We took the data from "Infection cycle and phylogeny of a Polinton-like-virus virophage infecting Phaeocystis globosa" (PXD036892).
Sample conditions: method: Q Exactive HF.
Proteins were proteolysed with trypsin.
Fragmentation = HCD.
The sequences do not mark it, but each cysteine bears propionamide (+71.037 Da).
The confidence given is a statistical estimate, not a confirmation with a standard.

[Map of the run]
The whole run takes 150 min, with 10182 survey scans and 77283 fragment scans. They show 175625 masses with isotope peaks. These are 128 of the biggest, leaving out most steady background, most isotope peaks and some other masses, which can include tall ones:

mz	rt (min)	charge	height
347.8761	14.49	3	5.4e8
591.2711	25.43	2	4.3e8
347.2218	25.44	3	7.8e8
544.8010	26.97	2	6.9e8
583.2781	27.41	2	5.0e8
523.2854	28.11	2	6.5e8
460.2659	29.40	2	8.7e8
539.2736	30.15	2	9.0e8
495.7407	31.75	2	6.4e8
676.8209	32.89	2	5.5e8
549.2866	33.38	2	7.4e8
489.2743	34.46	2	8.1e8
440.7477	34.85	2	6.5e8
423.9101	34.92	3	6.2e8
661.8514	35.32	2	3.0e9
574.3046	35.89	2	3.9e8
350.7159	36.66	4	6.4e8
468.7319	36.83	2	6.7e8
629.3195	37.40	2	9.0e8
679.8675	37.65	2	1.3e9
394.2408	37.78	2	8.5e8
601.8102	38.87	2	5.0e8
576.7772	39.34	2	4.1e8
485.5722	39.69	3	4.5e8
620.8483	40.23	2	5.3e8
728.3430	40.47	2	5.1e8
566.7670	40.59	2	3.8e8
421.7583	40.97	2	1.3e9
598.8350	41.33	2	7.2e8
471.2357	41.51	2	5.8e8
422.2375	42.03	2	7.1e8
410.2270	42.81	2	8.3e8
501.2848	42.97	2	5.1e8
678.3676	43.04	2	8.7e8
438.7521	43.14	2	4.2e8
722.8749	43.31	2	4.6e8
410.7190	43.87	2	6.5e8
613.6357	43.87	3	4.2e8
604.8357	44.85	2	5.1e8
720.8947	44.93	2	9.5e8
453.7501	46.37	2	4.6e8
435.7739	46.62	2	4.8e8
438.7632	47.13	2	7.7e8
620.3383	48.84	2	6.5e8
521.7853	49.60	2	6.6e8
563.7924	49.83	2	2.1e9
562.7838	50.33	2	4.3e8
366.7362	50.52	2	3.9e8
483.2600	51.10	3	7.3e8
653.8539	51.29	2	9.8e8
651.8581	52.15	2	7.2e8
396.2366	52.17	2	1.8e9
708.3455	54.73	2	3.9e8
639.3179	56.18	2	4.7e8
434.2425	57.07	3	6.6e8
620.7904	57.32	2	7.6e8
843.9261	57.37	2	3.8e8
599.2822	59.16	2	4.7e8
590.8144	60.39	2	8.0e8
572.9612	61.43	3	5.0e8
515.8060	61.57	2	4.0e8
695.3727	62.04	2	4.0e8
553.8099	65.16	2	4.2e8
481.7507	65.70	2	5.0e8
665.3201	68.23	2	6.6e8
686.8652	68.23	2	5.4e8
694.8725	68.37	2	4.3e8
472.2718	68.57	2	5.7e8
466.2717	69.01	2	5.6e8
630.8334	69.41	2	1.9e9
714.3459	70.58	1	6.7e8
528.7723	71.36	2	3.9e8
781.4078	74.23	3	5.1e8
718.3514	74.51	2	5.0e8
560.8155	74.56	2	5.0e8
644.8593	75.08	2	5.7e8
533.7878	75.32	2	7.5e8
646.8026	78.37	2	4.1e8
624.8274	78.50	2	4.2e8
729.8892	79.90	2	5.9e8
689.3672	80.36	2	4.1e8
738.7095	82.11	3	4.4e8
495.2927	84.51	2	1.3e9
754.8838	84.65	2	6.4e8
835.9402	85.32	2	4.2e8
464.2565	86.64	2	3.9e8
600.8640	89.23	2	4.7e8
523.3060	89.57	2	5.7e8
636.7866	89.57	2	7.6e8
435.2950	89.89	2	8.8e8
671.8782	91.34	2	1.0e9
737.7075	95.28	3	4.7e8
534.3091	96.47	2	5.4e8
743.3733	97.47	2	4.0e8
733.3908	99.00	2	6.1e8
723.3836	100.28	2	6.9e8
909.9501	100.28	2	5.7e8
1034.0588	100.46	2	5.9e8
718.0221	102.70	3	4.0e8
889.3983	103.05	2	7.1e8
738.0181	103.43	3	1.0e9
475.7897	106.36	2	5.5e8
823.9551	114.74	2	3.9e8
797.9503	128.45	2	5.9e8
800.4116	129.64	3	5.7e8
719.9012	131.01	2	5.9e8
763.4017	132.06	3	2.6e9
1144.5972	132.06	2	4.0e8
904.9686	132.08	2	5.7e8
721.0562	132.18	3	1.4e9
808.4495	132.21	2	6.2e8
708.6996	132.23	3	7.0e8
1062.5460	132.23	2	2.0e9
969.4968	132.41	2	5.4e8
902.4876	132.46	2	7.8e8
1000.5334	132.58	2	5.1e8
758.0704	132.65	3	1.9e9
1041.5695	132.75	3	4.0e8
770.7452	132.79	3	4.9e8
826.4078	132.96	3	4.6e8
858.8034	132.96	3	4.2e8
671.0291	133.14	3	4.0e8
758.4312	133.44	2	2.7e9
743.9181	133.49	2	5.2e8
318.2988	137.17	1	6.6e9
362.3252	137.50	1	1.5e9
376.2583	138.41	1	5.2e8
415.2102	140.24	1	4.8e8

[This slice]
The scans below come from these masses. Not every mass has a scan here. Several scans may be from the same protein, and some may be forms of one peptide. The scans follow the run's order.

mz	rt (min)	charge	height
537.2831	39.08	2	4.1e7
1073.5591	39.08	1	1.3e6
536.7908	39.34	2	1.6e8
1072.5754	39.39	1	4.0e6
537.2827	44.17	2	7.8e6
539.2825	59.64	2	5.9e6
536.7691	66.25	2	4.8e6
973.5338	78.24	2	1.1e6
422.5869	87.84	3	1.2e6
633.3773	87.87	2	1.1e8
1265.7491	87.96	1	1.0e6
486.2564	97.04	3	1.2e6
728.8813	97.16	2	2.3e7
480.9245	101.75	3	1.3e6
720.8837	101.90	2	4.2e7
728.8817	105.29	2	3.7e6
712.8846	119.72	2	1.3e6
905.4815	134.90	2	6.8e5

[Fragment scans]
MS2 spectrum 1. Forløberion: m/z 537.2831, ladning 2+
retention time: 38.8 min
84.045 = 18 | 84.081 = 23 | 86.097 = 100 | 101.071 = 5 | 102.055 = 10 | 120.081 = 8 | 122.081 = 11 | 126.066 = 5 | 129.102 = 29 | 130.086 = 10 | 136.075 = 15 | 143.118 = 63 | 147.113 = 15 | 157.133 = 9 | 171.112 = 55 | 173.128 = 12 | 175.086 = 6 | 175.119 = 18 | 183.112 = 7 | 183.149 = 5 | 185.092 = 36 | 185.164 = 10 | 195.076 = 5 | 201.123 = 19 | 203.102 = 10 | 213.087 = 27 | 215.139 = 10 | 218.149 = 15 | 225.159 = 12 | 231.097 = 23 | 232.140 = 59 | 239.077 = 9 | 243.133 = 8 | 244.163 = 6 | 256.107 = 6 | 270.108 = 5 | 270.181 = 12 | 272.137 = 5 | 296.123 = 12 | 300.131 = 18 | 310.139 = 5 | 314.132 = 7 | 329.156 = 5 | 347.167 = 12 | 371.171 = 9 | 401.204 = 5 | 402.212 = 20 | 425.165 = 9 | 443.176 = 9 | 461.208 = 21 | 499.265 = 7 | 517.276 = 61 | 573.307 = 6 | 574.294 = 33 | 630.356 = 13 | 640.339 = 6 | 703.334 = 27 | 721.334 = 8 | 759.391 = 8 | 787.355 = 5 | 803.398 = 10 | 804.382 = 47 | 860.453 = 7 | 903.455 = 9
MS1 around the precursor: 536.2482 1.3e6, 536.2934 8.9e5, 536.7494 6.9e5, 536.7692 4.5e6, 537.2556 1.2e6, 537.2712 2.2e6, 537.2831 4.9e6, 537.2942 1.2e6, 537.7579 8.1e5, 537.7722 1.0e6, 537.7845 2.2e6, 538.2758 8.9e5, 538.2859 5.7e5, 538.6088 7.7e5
Sequence: GLVTEINN(+0.98)GR (prob. 98%)
Annotation: E-H2O immonium 84.05, L/I immonium 86.10, E immonium 102.06, a2+ 143.12, b2+ 171.11, internal VT-CO 173.13, y1+ 175.12, internal VT-H2O 183.11, internal VT 201.12, internal TE-CO 203.10, internal TE-H2O 213.09, internal EI-CO 215.14, internal TE 231.10, y2+ 232.14, internal EI 243.13, b3+ 270.18, y3-H2O+ 329.16, y3+ 347.17, y4+ 461.21, y5+ 574.29, y6+ 703.33, y7-NH3+ 787.36, y7+ 804.38, y8+ 903.46

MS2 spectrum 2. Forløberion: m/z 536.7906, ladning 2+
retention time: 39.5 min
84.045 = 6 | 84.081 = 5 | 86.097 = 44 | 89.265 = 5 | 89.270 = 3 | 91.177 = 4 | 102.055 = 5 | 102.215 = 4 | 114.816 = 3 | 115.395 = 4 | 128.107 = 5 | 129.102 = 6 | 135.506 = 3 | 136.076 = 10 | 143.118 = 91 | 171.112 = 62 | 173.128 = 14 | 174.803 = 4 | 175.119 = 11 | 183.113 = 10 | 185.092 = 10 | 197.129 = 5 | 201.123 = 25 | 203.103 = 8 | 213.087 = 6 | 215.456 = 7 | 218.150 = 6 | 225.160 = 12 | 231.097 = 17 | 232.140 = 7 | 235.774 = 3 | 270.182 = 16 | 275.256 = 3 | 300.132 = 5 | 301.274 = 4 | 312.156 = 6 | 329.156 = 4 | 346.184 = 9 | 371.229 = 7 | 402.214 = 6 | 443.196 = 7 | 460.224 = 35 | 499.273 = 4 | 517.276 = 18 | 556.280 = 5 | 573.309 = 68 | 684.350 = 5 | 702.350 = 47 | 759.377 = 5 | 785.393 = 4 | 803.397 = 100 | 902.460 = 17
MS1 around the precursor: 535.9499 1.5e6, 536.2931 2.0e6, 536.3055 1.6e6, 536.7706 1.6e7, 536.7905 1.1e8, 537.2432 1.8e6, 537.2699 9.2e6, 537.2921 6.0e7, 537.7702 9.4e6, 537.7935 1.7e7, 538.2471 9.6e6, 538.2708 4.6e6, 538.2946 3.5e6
Relative to scan 1, the neutral mass is about 0.98 Da lighter. The peaks in common include scan 1's b2+, b3+, y1+ and y2+. Shifted by that mass: that scan's y3+ to 346.18, y4+ to 460.22, y5+ to 573.31, y6+ to 702.35, y7+ to 803.40.
Sequence: GLVTEINNGR (prob. 99%)
Annotation: E-H2O immonium 84.05, L/I immonium 86.10, E immonium 102.06, a2+ 143.12, b2+ 171.11, internal VT-CO 173.13, y1+ 175.12, internal VT-H2O 183.11, internal VT 201.12, internal TE-CO 203.10, internal TE-H2O 213.09, internal TE 231.10, y2+ 232.14, b3+ 270.18, y3-NH3+ 329.16, y3+ 346.18, b4+ 371.23, y4-NH3+ 443.20, y4+ 460.22, y9-H2O++ 499.27, y5-NH3+ 556.28, y5+ 573.31, y6-H2O+ 684.35, y6+ 702.35, y7-H2O+ 785.39, y7+ 803.40, y8+ 902.46

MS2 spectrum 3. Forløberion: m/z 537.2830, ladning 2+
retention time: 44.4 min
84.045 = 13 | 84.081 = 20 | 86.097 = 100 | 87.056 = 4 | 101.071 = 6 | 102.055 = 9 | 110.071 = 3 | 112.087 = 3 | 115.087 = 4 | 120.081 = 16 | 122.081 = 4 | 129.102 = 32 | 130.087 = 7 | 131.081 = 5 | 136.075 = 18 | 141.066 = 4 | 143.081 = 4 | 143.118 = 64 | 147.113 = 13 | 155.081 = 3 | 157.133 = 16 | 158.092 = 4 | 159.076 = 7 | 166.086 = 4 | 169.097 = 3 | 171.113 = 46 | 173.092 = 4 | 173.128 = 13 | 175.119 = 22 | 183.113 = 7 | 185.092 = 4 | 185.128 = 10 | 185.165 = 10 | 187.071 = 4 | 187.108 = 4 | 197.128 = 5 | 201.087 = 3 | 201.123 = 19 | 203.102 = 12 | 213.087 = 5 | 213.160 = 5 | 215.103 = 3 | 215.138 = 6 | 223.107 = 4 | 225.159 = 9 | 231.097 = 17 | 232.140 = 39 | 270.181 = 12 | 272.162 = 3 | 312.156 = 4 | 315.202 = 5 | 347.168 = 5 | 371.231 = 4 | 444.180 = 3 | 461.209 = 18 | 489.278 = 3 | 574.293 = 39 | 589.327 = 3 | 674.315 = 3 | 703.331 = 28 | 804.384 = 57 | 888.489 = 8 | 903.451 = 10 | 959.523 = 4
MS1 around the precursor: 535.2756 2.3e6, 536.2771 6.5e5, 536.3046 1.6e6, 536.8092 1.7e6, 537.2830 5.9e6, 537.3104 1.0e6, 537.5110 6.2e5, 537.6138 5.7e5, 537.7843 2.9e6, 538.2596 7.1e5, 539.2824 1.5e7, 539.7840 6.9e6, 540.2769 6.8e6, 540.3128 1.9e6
Same precursor as scan 1, but 6 min later. Recurring here: that scan's y1+, y2+, y3+, y4+, y5+, y6+, y7+ and y8+.
Sequence: GLVTEINN(+0.98)GR (prob. 99%)
Annotation: E-H2O immonium 84.05, L/I immonium 86.10, N immonium 87.06, E immonium 102.06, R-NH3 immonium 112.09, a2+ 143.12, y1-NH3+ 158.09, b2+ 171.11, internal VT-CO 173.13, y1+ 175.12, internal VT-H2O 183.11, internal LV-CO 185.17, internal VT 201.12, internal TE-CO 203.10, internal TE-H2O 213.09, internal LV 213.16, internal TE 231.10, y2+ 232.14, b3+ 270.18, y3+ 347.17, b4+ 371.23, y4-NH3+ 444.18, y4+ 461.21, y5+ 574.29, y6+ 703.33, y7+ 804.38, y8+ 903.45

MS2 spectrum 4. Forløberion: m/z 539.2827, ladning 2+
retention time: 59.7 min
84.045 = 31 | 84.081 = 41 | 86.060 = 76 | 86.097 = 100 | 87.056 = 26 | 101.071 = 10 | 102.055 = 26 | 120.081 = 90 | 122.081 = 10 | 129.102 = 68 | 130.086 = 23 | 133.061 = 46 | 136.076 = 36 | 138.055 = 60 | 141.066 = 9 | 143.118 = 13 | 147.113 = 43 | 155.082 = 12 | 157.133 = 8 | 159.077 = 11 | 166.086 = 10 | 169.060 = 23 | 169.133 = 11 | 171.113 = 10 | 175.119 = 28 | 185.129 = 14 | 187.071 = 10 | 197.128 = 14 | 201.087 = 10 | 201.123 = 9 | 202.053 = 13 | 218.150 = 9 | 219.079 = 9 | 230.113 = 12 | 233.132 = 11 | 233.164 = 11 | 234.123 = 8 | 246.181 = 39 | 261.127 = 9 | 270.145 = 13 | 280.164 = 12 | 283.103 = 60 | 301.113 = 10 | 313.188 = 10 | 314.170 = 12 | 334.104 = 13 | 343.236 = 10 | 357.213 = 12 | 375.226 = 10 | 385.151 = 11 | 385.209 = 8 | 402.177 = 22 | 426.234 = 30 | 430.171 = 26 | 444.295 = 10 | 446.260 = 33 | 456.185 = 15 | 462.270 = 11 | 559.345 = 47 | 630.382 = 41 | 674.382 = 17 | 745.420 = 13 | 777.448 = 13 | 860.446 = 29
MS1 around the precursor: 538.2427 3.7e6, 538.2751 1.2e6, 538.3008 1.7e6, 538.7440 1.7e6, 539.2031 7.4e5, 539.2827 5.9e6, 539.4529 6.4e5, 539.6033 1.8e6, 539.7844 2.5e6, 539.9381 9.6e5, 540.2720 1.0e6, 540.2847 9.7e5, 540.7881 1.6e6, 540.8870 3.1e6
Sequence: EGNFALAEVK (prob. 99%)
Annotation: E-H2O immonium 84.05, K-NH3 immonium 84.08, L/I immonium 86.10, N immonium 87.06, a1+ 102.06, F immonium 120.08, y1-H2O+ 129.10, y1-NH3+ 130.09, y1+ 147.11, internal AL-CO 157.13, a2+ 159.08, b2-H2O+ 169.06, internal AL 185.13, b2+ 187.07, internal AE 201.09, y2+ 246.18, b3-H2O+ 283.10, b3+ 301.11, internal LAE 314.17, y3-H2O+ 357.21, y3+ 375.23, internal ALAE 385.21, b4-H2O+ 430.17, y4+ 446.26, y5+ 559.35, y6+ 630.38, y7+ 777.45

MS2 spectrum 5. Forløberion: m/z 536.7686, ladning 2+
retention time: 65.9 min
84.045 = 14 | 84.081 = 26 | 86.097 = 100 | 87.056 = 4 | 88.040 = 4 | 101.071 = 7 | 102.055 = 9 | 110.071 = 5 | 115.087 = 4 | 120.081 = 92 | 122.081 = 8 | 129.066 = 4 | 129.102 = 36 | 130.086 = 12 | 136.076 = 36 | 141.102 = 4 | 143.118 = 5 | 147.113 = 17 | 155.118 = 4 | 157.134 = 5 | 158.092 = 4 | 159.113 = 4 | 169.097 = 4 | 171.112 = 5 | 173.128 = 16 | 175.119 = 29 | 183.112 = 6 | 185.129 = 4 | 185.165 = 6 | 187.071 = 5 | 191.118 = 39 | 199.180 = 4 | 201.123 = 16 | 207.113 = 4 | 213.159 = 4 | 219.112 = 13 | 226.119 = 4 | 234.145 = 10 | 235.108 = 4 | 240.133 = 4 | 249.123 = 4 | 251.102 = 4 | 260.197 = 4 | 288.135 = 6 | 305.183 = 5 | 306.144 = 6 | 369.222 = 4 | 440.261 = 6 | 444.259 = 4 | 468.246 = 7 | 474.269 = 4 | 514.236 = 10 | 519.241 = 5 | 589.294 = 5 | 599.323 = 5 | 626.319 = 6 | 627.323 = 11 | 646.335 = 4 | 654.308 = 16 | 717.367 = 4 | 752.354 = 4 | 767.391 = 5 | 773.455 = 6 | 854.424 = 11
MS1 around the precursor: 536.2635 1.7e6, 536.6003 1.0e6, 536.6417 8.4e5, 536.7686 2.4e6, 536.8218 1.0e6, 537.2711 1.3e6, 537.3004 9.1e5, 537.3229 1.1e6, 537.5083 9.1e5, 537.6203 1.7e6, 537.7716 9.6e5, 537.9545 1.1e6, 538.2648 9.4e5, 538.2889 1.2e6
Sequence: AFSLGEYASK (prob. 99%)
Annotation: E-H2O immonium 84.05, K-NH3 immonium 84.08, L/I immonium 86.10, E immonium 102.06, F immonium 120.08, y1-H2O+ 129.10, y1-NH3+ 130.09, Y immonium 136.08, internal LG-CO 143.12, y1+ 147.11, internal LG 171.11, internal SL-CO 173.13, internal SL-H2O 183.11, internal GE 187.07, a2+ 191.12, internal SL 201.12, internal FS-CO 207.11, b2+ 219.11, y2+ 234.15, internal FS 235.11, b3-H2O+ 288.14, y3+ 305.18, b3+ 306.14, y4+ 468.25, y6+ 654.31, y7+ 767.39, y8+ 854.42

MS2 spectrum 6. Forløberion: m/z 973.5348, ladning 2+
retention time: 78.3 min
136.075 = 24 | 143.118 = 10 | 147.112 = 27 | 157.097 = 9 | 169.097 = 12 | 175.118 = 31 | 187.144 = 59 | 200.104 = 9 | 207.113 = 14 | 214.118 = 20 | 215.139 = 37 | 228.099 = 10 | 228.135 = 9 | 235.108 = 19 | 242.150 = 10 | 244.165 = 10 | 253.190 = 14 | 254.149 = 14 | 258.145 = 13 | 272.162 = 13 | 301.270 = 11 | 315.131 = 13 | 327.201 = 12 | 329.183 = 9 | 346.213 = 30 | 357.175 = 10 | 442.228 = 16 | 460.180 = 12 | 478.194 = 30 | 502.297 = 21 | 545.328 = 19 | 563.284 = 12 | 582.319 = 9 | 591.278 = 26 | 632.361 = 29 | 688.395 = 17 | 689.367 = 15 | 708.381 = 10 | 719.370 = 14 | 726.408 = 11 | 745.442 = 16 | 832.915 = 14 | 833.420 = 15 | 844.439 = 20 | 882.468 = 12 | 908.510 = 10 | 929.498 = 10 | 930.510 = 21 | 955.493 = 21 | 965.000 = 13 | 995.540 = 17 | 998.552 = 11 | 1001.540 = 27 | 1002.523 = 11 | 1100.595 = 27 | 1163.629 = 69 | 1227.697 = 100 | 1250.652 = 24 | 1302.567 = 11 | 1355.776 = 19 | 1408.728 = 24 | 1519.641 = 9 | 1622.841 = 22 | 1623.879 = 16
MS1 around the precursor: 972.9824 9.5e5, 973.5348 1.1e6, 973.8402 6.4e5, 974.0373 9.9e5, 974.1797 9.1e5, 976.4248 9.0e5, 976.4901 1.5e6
Sequence: YAAGDIKPTVIESVGVAQK (prob. 98%)
Annotation: Y immonium 136.08, y1+ 147.11, internal AAG 200.10, a2+ 207.11, internal GVA 228.14, b2+ 235.11, y2-NH3+ 258.15, internal AAGD 315.13, internal KPT 327.20, y3-NH3+ 329.18, y3+ 346.21, internal AGDI 357.18, b5-H2O+ 460.18, b5+ 478.19, y5+ 502.30, a6+ 563.28, b6+ 591.28, y7+ 688.40, b7+ 719.37, y9+ 930.51, y12+ 1227.70, y13+ 1355.78, y16-NH3+ 1623.88

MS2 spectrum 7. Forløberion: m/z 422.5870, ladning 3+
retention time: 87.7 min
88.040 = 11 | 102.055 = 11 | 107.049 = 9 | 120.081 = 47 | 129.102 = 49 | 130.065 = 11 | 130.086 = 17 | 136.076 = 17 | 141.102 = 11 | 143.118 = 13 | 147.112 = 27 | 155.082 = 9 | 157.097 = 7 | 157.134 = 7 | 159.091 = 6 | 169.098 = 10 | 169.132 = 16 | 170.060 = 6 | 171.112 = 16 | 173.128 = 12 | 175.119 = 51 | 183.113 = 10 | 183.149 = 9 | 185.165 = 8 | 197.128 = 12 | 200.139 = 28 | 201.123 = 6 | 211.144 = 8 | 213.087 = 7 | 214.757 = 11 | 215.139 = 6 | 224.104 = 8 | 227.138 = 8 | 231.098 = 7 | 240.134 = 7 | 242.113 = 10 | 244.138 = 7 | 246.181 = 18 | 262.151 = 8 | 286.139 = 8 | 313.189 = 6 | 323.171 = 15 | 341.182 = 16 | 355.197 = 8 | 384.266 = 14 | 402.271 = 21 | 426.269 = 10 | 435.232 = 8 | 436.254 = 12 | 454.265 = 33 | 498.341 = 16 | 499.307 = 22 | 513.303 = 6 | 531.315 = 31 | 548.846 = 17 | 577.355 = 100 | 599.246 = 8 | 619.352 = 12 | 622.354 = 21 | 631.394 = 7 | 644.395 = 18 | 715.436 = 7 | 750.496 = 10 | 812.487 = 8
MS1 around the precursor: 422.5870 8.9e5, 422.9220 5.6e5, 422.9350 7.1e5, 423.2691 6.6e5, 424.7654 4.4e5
Sequence: IPGSVPALEGVVK (prob. 99%)
Annotation: E immonium 102.06, y1-H2O+ 129.10, y1-NH3+ 130.09, y1+ 147.11, y3++ 173.13, a2+ 183.15, b2+ 211.14, internal PGS-H2O 224.10, internal PGS 242.11, y2+ 246.18, internal EGV 286.14, internal PGSV 341.18, b4+ 355.20, y4+ 402.27, a5+ 426.27, b5-H2O+ 436.25, b5+ 454.27, y5-H2O+ 513.30, y5+ 531.32, b7+ 622.35, y6+ 644.40, y7+ 715.44, y8+ 812.49

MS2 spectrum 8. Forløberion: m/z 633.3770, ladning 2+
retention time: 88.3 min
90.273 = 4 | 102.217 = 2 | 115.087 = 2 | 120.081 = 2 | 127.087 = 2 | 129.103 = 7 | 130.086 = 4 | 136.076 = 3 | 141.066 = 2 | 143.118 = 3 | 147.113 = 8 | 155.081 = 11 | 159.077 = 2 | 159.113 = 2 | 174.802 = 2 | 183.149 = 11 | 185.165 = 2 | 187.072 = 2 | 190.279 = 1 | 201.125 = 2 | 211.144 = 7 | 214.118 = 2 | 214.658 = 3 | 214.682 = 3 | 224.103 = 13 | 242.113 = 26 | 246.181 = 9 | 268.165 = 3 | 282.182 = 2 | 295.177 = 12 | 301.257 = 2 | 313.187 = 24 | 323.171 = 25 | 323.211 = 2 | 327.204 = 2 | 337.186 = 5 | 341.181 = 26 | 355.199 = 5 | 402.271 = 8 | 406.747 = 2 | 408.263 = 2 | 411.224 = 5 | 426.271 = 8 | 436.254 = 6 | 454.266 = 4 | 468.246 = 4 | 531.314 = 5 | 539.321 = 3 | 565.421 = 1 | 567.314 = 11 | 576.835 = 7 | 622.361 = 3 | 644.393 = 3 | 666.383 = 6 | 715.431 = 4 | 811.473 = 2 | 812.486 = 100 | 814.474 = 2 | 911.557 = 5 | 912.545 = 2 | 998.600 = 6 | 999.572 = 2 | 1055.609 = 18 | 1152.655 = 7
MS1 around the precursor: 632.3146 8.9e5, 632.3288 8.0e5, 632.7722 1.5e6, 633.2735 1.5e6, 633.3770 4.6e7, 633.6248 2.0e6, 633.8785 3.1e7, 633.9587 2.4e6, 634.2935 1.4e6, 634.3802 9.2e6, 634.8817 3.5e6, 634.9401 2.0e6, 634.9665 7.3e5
The same neutral mass as scan 7, at another charge. The peaks in common include scan 7's b7+, y1+, y2+, y4+, y5+, y6+, y7+ and y8+.
Sequence: IPGSVPALEGVVK (prob. 99%)
Annotation: internal PG-CO 127.09, y1-H2O+ 129.10, y1-NH3+ 130.09, y1+ 147.11, internal PG 155.08, internal EG-CO 159.08, a2+ 183.15, internal EG 187.07, b2+ 211.14, internal PGS-H2O 224.10, internal PGS 242.11, y2+ 246.18, b3+ 268.17, internal PAL 282.18, a4+ 327.20, b4-H2O+ 337.19, internal PGSV 341.18, b4+ 355.20, y4+ 402.27, y8++ 406.75, internal PALE 411.22, a5+ 426.27, b5-H2O+ 436.25, b5+ 454.27, internal PALEG 468.25, y5+ 531.31, internal PALEGV 567.31, y12++ 576.84, b7+ 622.36, y6+ 644.39, y7+ 715.43, y8+ 812.49, y9+ 911.56, y11+ 1055.61, y12+ 1152.66

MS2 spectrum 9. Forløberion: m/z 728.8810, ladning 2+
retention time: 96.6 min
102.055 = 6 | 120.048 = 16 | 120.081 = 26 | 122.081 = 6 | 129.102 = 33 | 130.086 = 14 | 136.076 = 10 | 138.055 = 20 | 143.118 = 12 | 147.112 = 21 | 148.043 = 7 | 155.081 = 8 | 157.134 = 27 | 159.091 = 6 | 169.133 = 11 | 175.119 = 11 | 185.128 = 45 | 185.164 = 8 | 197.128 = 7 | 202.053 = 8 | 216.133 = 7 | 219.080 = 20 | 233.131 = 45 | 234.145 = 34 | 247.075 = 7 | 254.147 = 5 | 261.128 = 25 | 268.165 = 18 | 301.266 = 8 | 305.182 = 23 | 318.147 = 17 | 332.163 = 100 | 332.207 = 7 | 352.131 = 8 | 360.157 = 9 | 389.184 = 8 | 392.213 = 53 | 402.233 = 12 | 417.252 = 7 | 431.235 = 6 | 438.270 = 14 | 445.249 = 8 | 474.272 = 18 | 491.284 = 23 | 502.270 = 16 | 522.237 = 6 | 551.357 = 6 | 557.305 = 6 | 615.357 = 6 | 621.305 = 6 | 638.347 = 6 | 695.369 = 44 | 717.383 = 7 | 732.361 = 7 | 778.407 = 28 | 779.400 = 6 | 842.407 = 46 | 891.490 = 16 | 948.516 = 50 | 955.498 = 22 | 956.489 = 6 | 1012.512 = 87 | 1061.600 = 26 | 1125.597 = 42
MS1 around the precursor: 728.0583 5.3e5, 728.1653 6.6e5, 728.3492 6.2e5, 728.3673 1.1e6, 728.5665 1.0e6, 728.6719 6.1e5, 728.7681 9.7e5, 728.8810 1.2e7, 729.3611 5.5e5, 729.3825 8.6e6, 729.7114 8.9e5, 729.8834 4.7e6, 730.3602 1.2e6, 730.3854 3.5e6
Sequence: LAM(+15.99)LGIM(+31.99)GFVSAAK (prob. 35%); alternatively none of these (prob. 65%)
Annotation: F immonium 120.08, y1-H2O+ 129.10, y1-NH3+ 130.09, y1+ 147.11, a2+ 157.13, b2+ 185.13, b3-CH4SO+ 268.17, internal M(+15.99)LG 318.15, b3+ 332.16, internal AM(+15.99)LG 389.18, a4+ 417.25, internal M(+15.99)LGI 431.24, b5-CH4SO+ 438.27, b4+ 445.25, a5+ 474.27, b5+ 502.27, b6-CH4SO+ 551.36, b6+ 615.36, y8+ 842.41, y9+ 955.50, y10+ 1012.51, y11+ 1125.60

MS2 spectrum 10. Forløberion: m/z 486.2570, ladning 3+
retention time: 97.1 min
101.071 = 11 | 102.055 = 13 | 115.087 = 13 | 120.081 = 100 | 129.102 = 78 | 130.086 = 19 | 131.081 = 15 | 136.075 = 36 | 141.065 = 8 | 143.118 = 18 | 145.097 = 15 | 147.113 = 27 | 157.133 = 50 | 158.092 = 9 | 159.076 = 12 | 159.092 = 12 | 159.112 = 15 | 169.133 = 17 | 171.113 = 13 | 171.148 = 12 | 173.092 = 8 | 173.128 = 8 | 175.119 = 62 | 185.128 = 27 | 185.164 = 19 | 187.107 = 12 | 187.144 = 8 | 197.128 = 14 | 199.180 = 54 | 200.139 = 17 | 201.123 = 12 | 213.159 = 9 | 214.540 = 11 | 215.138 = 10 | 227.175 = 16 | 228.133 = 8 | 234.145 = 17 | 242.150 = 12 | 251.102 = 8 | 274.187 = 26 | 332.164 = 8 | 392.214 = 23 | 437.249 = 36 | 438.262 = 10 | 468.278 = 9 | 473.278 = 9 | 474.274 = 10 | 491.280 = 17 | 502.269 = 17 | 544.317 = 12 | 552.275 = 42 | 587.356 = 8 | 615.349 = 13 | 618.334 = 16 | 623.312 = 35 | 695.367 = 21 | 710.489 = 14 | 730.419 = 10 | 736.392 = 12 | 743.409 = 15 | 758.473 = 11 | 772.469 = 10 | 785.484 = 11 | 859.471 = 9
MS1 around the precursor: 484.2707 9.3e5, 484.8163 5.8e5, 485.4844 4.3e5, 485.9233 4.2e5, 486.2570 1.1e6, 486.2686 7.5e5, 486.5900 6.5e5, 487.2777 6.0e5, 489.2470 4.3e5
Sequence: LAM(+15.99)LGIM(+31.99)GFVSAAK (prob. 40%); alternatively none of these (prob. 60%)
Annotation: F immonium 120.08, y1-H2O+ 129.10, y1-NH3+ 130.09, y3++ 145.10, y1+ 147.11, a2+ 157.13, b2+ 185.13, y2-H2O+ 200.14, y2-NH3+ 201.12, b3+ 332.16, a5+ 474.27, b5+ 502.27, a6+ 587.36, b6+ 615.35

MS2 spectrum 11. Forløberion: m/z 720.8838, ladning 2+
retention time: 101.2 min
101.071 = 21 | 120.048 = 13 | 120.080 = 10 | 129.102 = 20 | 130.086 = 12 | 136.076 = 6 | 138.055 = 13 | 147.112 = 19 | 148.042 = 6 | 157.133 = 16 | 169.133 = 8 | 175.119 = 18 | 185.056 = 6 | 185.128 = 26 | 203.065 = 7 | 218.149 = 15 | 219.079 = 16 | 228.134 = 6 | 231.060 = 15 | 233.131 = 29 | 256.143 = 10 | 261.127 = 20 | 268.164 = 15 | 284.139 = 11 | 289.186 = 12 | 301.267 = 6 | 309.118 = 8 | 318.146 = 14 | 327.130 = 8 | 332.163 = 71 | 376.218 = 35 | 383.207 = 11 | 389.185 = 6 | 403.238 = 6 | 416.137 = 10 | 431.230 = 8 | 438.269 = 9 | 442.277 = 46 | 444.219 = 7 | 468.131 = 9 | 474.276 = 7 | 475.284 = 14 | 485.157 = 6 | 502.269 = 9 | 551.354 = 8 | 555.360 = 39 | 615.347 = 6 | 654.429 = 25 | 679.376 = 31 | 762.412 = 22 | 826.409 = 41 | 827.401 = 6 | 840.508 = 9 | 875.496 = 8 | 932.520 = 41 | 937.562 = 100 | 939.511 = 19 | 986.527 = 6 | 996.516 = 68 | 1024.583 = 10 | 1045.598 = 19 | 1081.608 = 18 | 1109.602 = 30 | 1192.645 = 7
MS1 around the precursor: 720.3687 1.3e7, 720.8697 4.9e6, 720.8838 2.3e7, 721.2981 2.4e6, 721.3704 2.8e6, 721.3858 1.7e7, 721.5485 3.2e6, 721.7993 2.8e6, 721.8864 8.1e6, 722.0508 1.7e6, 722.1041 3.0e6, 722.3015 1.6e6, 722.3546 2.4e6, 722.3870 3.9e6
Sequence: LAM(+15.99)LGIM(+15.99)GFVSAAK (prob. 99%)
Annotation: F immonium 120.08, y1-H2O+ 129.10, y1-NH3+ 130.09, y1+ 147.11, a2+ 157.13, b2+ 185.13, y2+ 218.15, b3-CH4SO+ 268.16, y3+ 289.19, internal M(+15.99)LG 318.15, b3+ 332.16, y4+ 376.22, internal AM(+15.99)LG 389.19, internal M(+15.99)LGI 431.23, b5-CH4SO+ 438.27, a5+ 474.28, y5+ 475.28, b5+ 502.27, b6-CH4SO+ 551.35, b6+ 615.35, y7+ 679.38, y8-CH4SO+ 762.41, y8+ 826.41, y9-CH4SO+ 875.50, y10-CH4SO+ 932.52, y10+ 996.52, y11-CH4SO+ 1045.60, y11+ 1109.60

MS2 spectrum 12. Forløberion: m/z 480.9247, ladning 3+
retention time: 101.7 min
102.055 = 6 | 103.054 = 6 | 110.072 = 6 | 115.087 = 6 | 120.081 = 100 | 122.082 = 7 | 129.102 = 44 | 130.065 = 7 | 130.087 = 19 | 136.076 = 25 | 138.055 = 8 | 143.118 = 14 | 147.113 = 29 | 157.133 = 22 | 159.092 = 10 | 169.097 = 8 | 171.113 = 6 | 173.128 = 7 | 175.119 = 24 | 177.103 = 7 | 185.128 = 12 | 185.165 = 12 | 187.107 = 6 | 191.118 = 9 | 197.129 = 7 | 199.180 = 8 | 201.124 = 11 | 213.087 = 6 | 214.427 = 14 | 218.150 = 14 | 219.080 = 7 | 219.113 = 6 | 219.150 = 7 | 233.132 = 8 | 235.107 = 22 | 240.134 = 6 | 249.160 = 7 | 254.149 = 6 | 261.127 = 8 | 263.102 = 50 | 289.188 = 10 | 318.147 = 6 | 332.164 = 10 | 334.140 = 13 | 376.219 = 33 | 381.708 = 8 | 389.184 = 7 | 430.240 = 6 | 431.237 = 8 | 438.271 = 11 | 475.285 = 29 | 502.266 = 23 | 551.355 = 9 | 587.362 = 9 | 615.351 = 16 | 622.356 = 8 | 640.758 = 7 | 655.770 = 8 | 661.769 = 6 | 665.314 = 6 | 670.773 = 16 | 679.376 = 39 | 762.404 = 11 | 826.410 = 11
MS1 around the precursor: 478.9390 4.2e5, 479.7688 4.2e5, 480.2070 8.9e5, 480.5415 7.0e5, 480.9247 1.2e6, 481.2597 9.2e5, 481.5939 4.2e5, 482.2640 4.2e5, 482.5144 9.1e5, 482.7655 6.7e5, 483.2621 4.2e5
The same neutral mass as scan 11, in a different charge state. Shared peaks include that scan's b6+, y1+, y2+, y3+, y4+, y5+, y7+ and y8+.
Sequence: LAM(+15.99)LGIM(+15.99)GFVSAAK (prob. 99%)
Annotation: F immonium 120.08, y1-H2O+ 129.10, y1-NH3+ 130.09, internal LG-CO 143.12, y1+ 147.11, a2+ 157.13, internal VS-H2O 169.10, internal LG 171.11, b2+ 185.13, internal VS 187.11, y2-NH3+ 201.12, y2+ 218.15, internal AM(+15.99) 219.08, internal M(+15.99)L-CO 233.13, internal M(+15.99)L 261.13, y3+ 289.19, internal M(+15.99)LG 318.15, b3+ 332.16, y4+ 376.22, internal AM(+15.99)LG 389.18, b5-CH4SO+ 438.27, y5+ 475.29, b5+ 502.27, b6-CH4SO+ 551.36, a6+ 587.36, b6+ 615.35, y6+ 622.36, y7+ 679.38, y8+ 826.41

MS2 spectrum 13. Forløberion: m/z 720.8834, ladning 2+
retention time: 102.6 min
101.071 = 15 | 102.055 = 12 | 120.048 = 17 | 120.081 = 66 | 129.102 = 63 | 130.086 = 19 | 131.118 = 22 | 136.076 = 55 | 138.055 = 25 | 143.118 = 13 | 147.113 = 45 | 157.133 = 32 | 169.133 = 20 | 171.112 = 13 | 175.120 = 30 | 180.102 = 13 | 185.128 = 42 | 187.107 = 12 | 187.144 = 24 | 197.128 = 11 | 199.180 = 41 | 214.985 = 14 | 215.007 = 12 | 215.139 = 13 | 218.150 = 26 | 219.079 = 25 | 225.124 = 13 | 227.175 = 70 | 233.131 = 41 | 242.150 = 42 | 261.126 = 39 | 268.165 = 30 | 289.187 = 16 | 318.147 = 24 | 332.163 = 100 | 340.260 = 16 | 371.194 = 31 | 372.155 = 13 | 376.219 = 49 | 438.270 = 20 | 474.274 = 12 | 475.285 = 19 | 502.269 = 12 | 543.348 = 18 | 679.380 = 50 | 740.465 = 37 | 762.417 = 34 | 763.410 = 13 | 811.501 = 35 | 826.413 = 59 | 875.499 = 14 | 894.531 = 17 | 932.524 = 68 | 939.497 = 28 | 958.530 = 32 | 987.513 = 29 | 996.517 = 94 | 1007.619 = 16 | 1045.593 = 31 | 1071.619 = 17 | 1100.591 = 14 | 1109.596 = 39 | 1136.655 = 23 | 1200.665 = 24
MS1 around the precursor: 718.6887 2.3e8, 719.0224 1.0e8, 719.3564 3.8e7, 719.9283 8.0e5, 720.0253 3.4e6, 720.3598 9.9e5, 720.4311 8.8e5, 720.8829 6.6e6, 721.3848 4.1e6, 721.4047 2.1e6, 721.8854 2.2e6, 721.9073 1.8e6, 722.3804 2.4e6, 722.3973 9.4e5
The same neutral mass as scan 12, at another charge. Recurring here: that scan's b5+, y1+, y2+, y3+, y4+, y5+, y7+ and y8+.
Sequence: LAM(+15.99)LGIM(+15.99)GFVSAAK (prob. 99%)
Annotation: F immonium 120.08, y1-H2O+ 129.10, y1-NH3+ 130.09, y1+ 147.11, a2+ 157.13, b2+ 185.13, y2+ 218.15, b3-CH4SO+ 268.17, y3+ 289.19, internal M(+15.99)LG 318.15, b3+ 332.16, y4+ 376.22, b5-CH4SO+ 438.27, a5+ 474.27, y5+ 475.29, b5+ 502.27, y7+ 679.38, y8-CH4SO+ 762.42, y8+ 826.41, y9-CH4SO+ 875.50, y10-CH4SO+ 932.52, y9+ 939.50, y10+ 996.52, y11+ 1109.60

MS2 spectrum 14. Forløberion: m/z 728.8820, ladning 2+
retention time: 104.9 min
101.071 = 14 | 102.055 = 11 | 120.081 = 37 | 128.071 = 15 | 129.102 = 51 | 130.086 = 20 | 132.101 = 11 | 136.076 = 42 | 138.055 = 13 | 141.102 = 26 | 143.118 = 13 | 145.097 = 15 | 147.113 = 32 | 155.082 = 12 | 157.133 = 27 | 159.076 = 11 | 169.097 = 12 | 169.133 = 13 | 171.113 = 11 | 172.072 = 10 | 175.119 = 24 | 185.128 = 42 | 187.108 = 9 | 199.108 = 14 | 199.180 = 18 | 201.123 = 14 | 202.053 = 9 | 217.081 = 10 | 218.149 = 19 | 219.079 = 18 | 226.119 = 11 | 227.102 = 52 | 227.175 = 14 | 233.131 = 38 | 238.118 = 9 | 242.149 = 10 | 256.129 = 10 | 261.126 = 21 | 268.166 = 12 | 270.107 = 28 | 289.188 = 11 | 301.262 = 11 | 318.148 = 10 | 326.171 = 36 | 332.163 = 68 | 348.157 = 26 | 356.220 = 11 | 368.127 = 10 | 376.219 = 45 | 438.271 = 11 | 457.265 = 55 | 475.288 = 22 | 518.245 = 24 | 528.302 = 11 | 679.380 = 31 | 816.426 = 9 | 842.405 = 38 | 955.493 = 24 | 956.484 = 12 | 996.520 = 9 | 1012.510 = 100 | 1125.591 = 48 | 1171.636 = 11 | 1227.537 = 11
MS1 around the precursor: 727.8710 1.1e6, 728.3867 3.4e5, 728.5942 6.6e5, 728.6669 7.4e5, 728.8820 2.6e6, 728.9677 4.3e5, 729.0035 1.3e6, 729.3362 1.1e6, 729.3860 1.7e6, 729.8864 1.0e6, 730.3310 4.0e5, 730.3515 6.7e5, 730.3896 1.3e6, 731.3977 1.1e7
Against scan 11, this peptide measures about 16.00 Da heavier. The peaks in common include scan 11's b2+, b3+, y1+, y2+, y3+, y4+, y5+ and y7+. Moved by the same mass: scan 11's y8+ to 842.41, y10+ to 1012.51, y11+ to 1125.59.
Sequence: LAM(+15.99)LGIM(+31.99)GFVSAAK (prob. 90%)
Annotation: F immonium 120.08, y1-H2O+ 129.10, y1-NH3+ 130.09, internal LG-CO 143.12, y1+ 147.11, a2+ 157.13, internal SA 159.08, internal VS-H2O 169.10, internal LG 171.11, b2+ 185.13, internal VS 187.11, y2-NH3+ 201.12, y2+ 218.15, internal AM(+15.99) 219.08, internal M(+15.99)L-CO 233.13, internal M(+15.99)L 261.13, b3-CH4SO+ 268.17, y3+ 289.19, internal M(+15.99)LG 318.15, b3+ 332.16, internal M(+31.99)GF 368.13, y4+ 376.22, b5-CH4SO+ 438.27, y5+ 475.29, y7+ 679.38, y8+ 842.41, y9+ 955.49, y10+ 1012.51, y11+ 1125.59

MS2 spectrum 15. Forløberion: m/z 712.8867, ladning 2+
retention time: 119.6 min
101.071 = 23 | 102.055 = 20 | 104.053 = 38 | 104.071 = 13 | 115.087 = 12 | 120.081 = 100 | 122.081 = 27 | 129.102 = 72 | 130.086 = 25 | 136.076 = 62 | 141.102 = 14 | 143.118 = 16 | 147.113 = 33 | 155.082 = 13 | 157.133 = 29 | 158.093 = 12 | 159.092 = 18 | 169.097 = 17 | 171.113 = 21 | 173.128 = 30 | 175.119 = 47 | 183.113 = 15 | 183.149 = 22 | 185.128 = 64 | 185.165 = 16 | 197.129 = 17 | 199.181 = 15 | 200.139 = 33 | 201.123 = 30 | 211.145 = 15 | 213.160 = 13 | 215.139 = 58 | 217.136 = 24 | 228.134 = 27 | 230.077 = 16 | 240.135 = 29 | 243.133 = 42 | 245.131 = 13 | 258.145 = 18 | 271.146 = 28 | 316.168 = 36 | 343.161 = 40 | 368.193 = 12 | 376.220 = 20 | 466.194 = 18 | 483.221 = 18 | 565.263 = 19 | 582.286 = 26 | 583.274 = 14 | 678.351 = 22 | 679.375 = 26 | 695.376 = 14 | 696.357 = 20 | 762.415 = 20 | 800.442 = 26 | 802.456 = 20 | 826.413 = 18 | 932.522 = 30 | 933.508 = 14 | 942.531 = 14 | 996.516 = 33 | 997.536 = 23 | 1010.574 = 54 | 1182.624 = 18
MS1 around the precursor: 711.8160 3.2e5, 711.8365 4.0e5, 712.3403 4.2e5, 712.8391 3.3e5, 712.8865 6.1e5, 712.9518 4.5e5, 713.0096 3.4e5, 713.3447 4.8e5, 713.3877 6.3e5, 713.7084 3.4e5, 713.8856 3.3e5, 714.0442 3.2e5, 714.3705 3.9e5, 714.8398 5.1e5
Compared with scan 13, the neutral mass is about 15.99 Da lighter. Shared peaks include that scan's b2+, y1+, y4+, y7+, y8+ and y10+. Shifted by that mass: that scan's b3+ to 316.17.
Sequence: LAMLGIM(+15.99)GFVSAAK (prob. 99%)
Annotation: M immonium 104.05, F immonium 120.08, y1-H2O+ 129.10, y1-NH3+ 130.09, y1+ 147.11, a2+ 157.13, b2+ 185.13, y2-H2O+ 200.14, y2-NH3+ 201.12, internal VSA-H2O 240.14, internal VSA 258.15, b3+ 316.17, y4+ 376.22, y7+ 679.38, y8-CH4SO+ 762.42, y8+ 826.41, y10-CH4SO+ 932.52, y10+ 996.52

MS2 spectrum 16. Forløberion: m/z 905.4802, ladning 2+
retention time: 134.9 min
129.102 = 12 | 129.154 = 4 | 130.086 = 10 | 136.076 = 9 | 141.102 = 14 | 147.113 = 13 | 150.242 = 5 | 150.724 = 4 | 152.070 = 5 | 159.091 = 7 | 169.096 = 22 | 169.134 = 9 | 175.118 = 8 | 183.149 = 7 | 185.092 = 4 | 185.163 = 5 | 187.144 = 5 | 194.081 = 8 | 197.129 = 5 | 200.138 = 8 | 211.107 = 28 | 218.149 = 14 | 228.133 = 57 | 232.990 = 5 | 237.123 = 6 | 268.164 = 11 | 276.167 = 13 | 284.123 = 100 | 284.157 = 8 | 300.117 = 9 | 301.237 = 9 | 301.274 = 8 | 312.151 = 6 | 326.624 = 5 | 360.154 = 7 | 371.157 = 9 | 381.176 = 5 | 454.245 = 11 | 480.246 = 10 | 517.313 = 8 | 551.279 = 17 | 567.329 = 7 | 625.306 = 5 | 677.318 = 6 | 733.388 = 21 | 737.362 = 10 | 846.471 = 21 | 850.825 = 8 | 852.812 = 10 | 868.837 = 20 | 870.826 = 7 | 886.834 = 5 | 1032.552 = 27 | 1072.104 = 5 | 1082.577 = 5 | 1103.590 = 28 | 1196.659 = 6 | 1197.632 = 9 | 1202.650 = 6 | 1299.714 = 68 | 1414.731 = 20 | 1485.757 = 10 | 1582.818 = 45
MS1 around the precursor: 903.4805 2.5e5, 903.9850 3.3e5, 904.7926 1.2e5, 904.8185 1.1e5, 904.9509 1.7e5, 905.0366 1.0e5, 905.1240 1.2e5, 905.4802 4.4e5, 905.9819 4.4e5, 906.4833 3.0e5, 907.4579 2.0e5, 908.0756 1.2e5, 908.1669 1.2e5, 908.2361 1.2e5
Sequence: VQPADPVAWLSEWLAK (prob. 99%)
Annotation: y1-H2O+ 129.10, y1-NH3+ 130.09, internal PA-CO 141.10, y1+ 147.11, W immonium 159.09, internal PA 169.10, internal PV-CO 169.13, internal PV 197.13, a2+ 200.14, b2-NH3+ 211.11, y2+ 218.15, b2+ 228.13, internal PVA 268.16, internal PAD 284.12, internal PADP 381.18, internal PVAW 454.25, internal PADPV 480.25, y4+ 517.31, internal PADPVA 551.28, internal PVAWL 567.33, y6+ 733.39, y7+ 846.47, y8+ 1032.55, y9+ 1103.59, y10+ 1202.65, y11+ 1299.71, y12+ 1414.73, y13+ 1485.76, y14+ 1582.82

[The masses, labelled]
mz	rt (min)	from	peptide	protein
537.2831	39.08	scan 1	GLVTEINN(+0.98)GR	Chloroplast light harvesting protein (A0A7S0EKQ4)
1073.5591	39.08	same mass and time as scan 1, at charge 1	GLVTEINN(+0.98)GR	Chloroplast light harvesting protein (A0A7S0EKQ4)
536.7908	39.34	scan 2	GLVTEINNGR	Chloroplast light harvesting protein (A0A7S0EKQ4)
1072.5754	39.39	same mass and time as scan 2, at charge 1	GLVTEINNGR	Chloroplast light harvesting protein (A0A7S0EKQ4)
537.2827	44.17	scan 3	GLVTEINN(+0.98)GR	Chloroplast light harvesting protein (A0A7S0EKQ4)
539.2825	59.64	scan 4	EGNFALAEVK	V-type proton ATPase subunit D (A0A7S0HZB4)
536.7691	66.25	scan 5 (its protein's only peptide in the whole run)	AFSLGEYASK	Dipeptidase (A0A7S0EIM9) (rests on one peptide)
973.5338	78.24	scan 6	YAAGDIKPTVIESVGVAQK	V-type proton ATPase subunit D (A0A7S0HZB4)
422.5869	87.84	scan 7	IPGSVPALEGVVK	Chloroplast light harvesting protein (A0A7S0EKQ4)
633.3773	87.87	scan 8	IPGSVPALEGVVK	Chloroplast light harvesting protein (A0A7S0EKQ4)
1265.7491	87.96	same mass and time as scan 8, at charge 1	IPGSVPALEGVVK	Chloroplast light harvesting protein (A0A7S0EKQ4)
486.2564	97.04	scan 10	LAM(+15.99)LGIM(+31.99)GFVSAAK (only a guess)	Chloroplast light harvesting protein (A0A7S0EKQ4), if the peptide is right
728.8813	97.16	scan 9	LAM(+15.99)LGIM(+31.99)GFVSAAK (only a guess)	Chloroplast light harvesting protein (A0A7S0EKQ4), if the peptide is right
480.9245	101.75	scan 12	LAM(+15.99)LGIM(+15.99)GFVSAAK	Chloroplast light harvesting protein (A0A7S0EKQ4)
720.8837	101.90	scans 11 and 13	LAM(+15.99)LGIM(+15.99)GFVSAAK	Chloroplast light harvesting protein (A0A7S0EKQ4)
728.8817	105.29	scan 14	LAM(+15.99)LGIM(+31.99)GFVSAAK	Chloroplast light harvesting protein (A0A7S0EKQ4)
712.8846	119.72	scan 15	LAMLGIM(+15.99)GFVSAAK	Chloroplast light harvesting protein (A0A7S0EKQ4)
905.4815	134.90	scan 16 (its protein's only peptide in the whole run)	VQPADPVAWLSEWLAK	Uncharacterized protein (A0A6T7U9P6) (rests on one peptide)

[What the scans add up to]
- Scans 1, 2, 3, 7, 8, 11, 12, 13, 14 and 15: 3 peptides of Chloroplast light harvesting protein (PANT1444_LOCUS8751, A0A7S0EKQ4, Phaeocystis antarctica). These scans cover residues 233-269 of its 280 residues. Scans 9 and 10 may belong here too.
- Scans 4 and 6: 2 peptides of V-type proton ATPase subunit D (PANT1444_LOCUS18410, A0A7S0HZB4, Phaeocystis antarctica). These scans cover residues 81-109 of its 259 residues.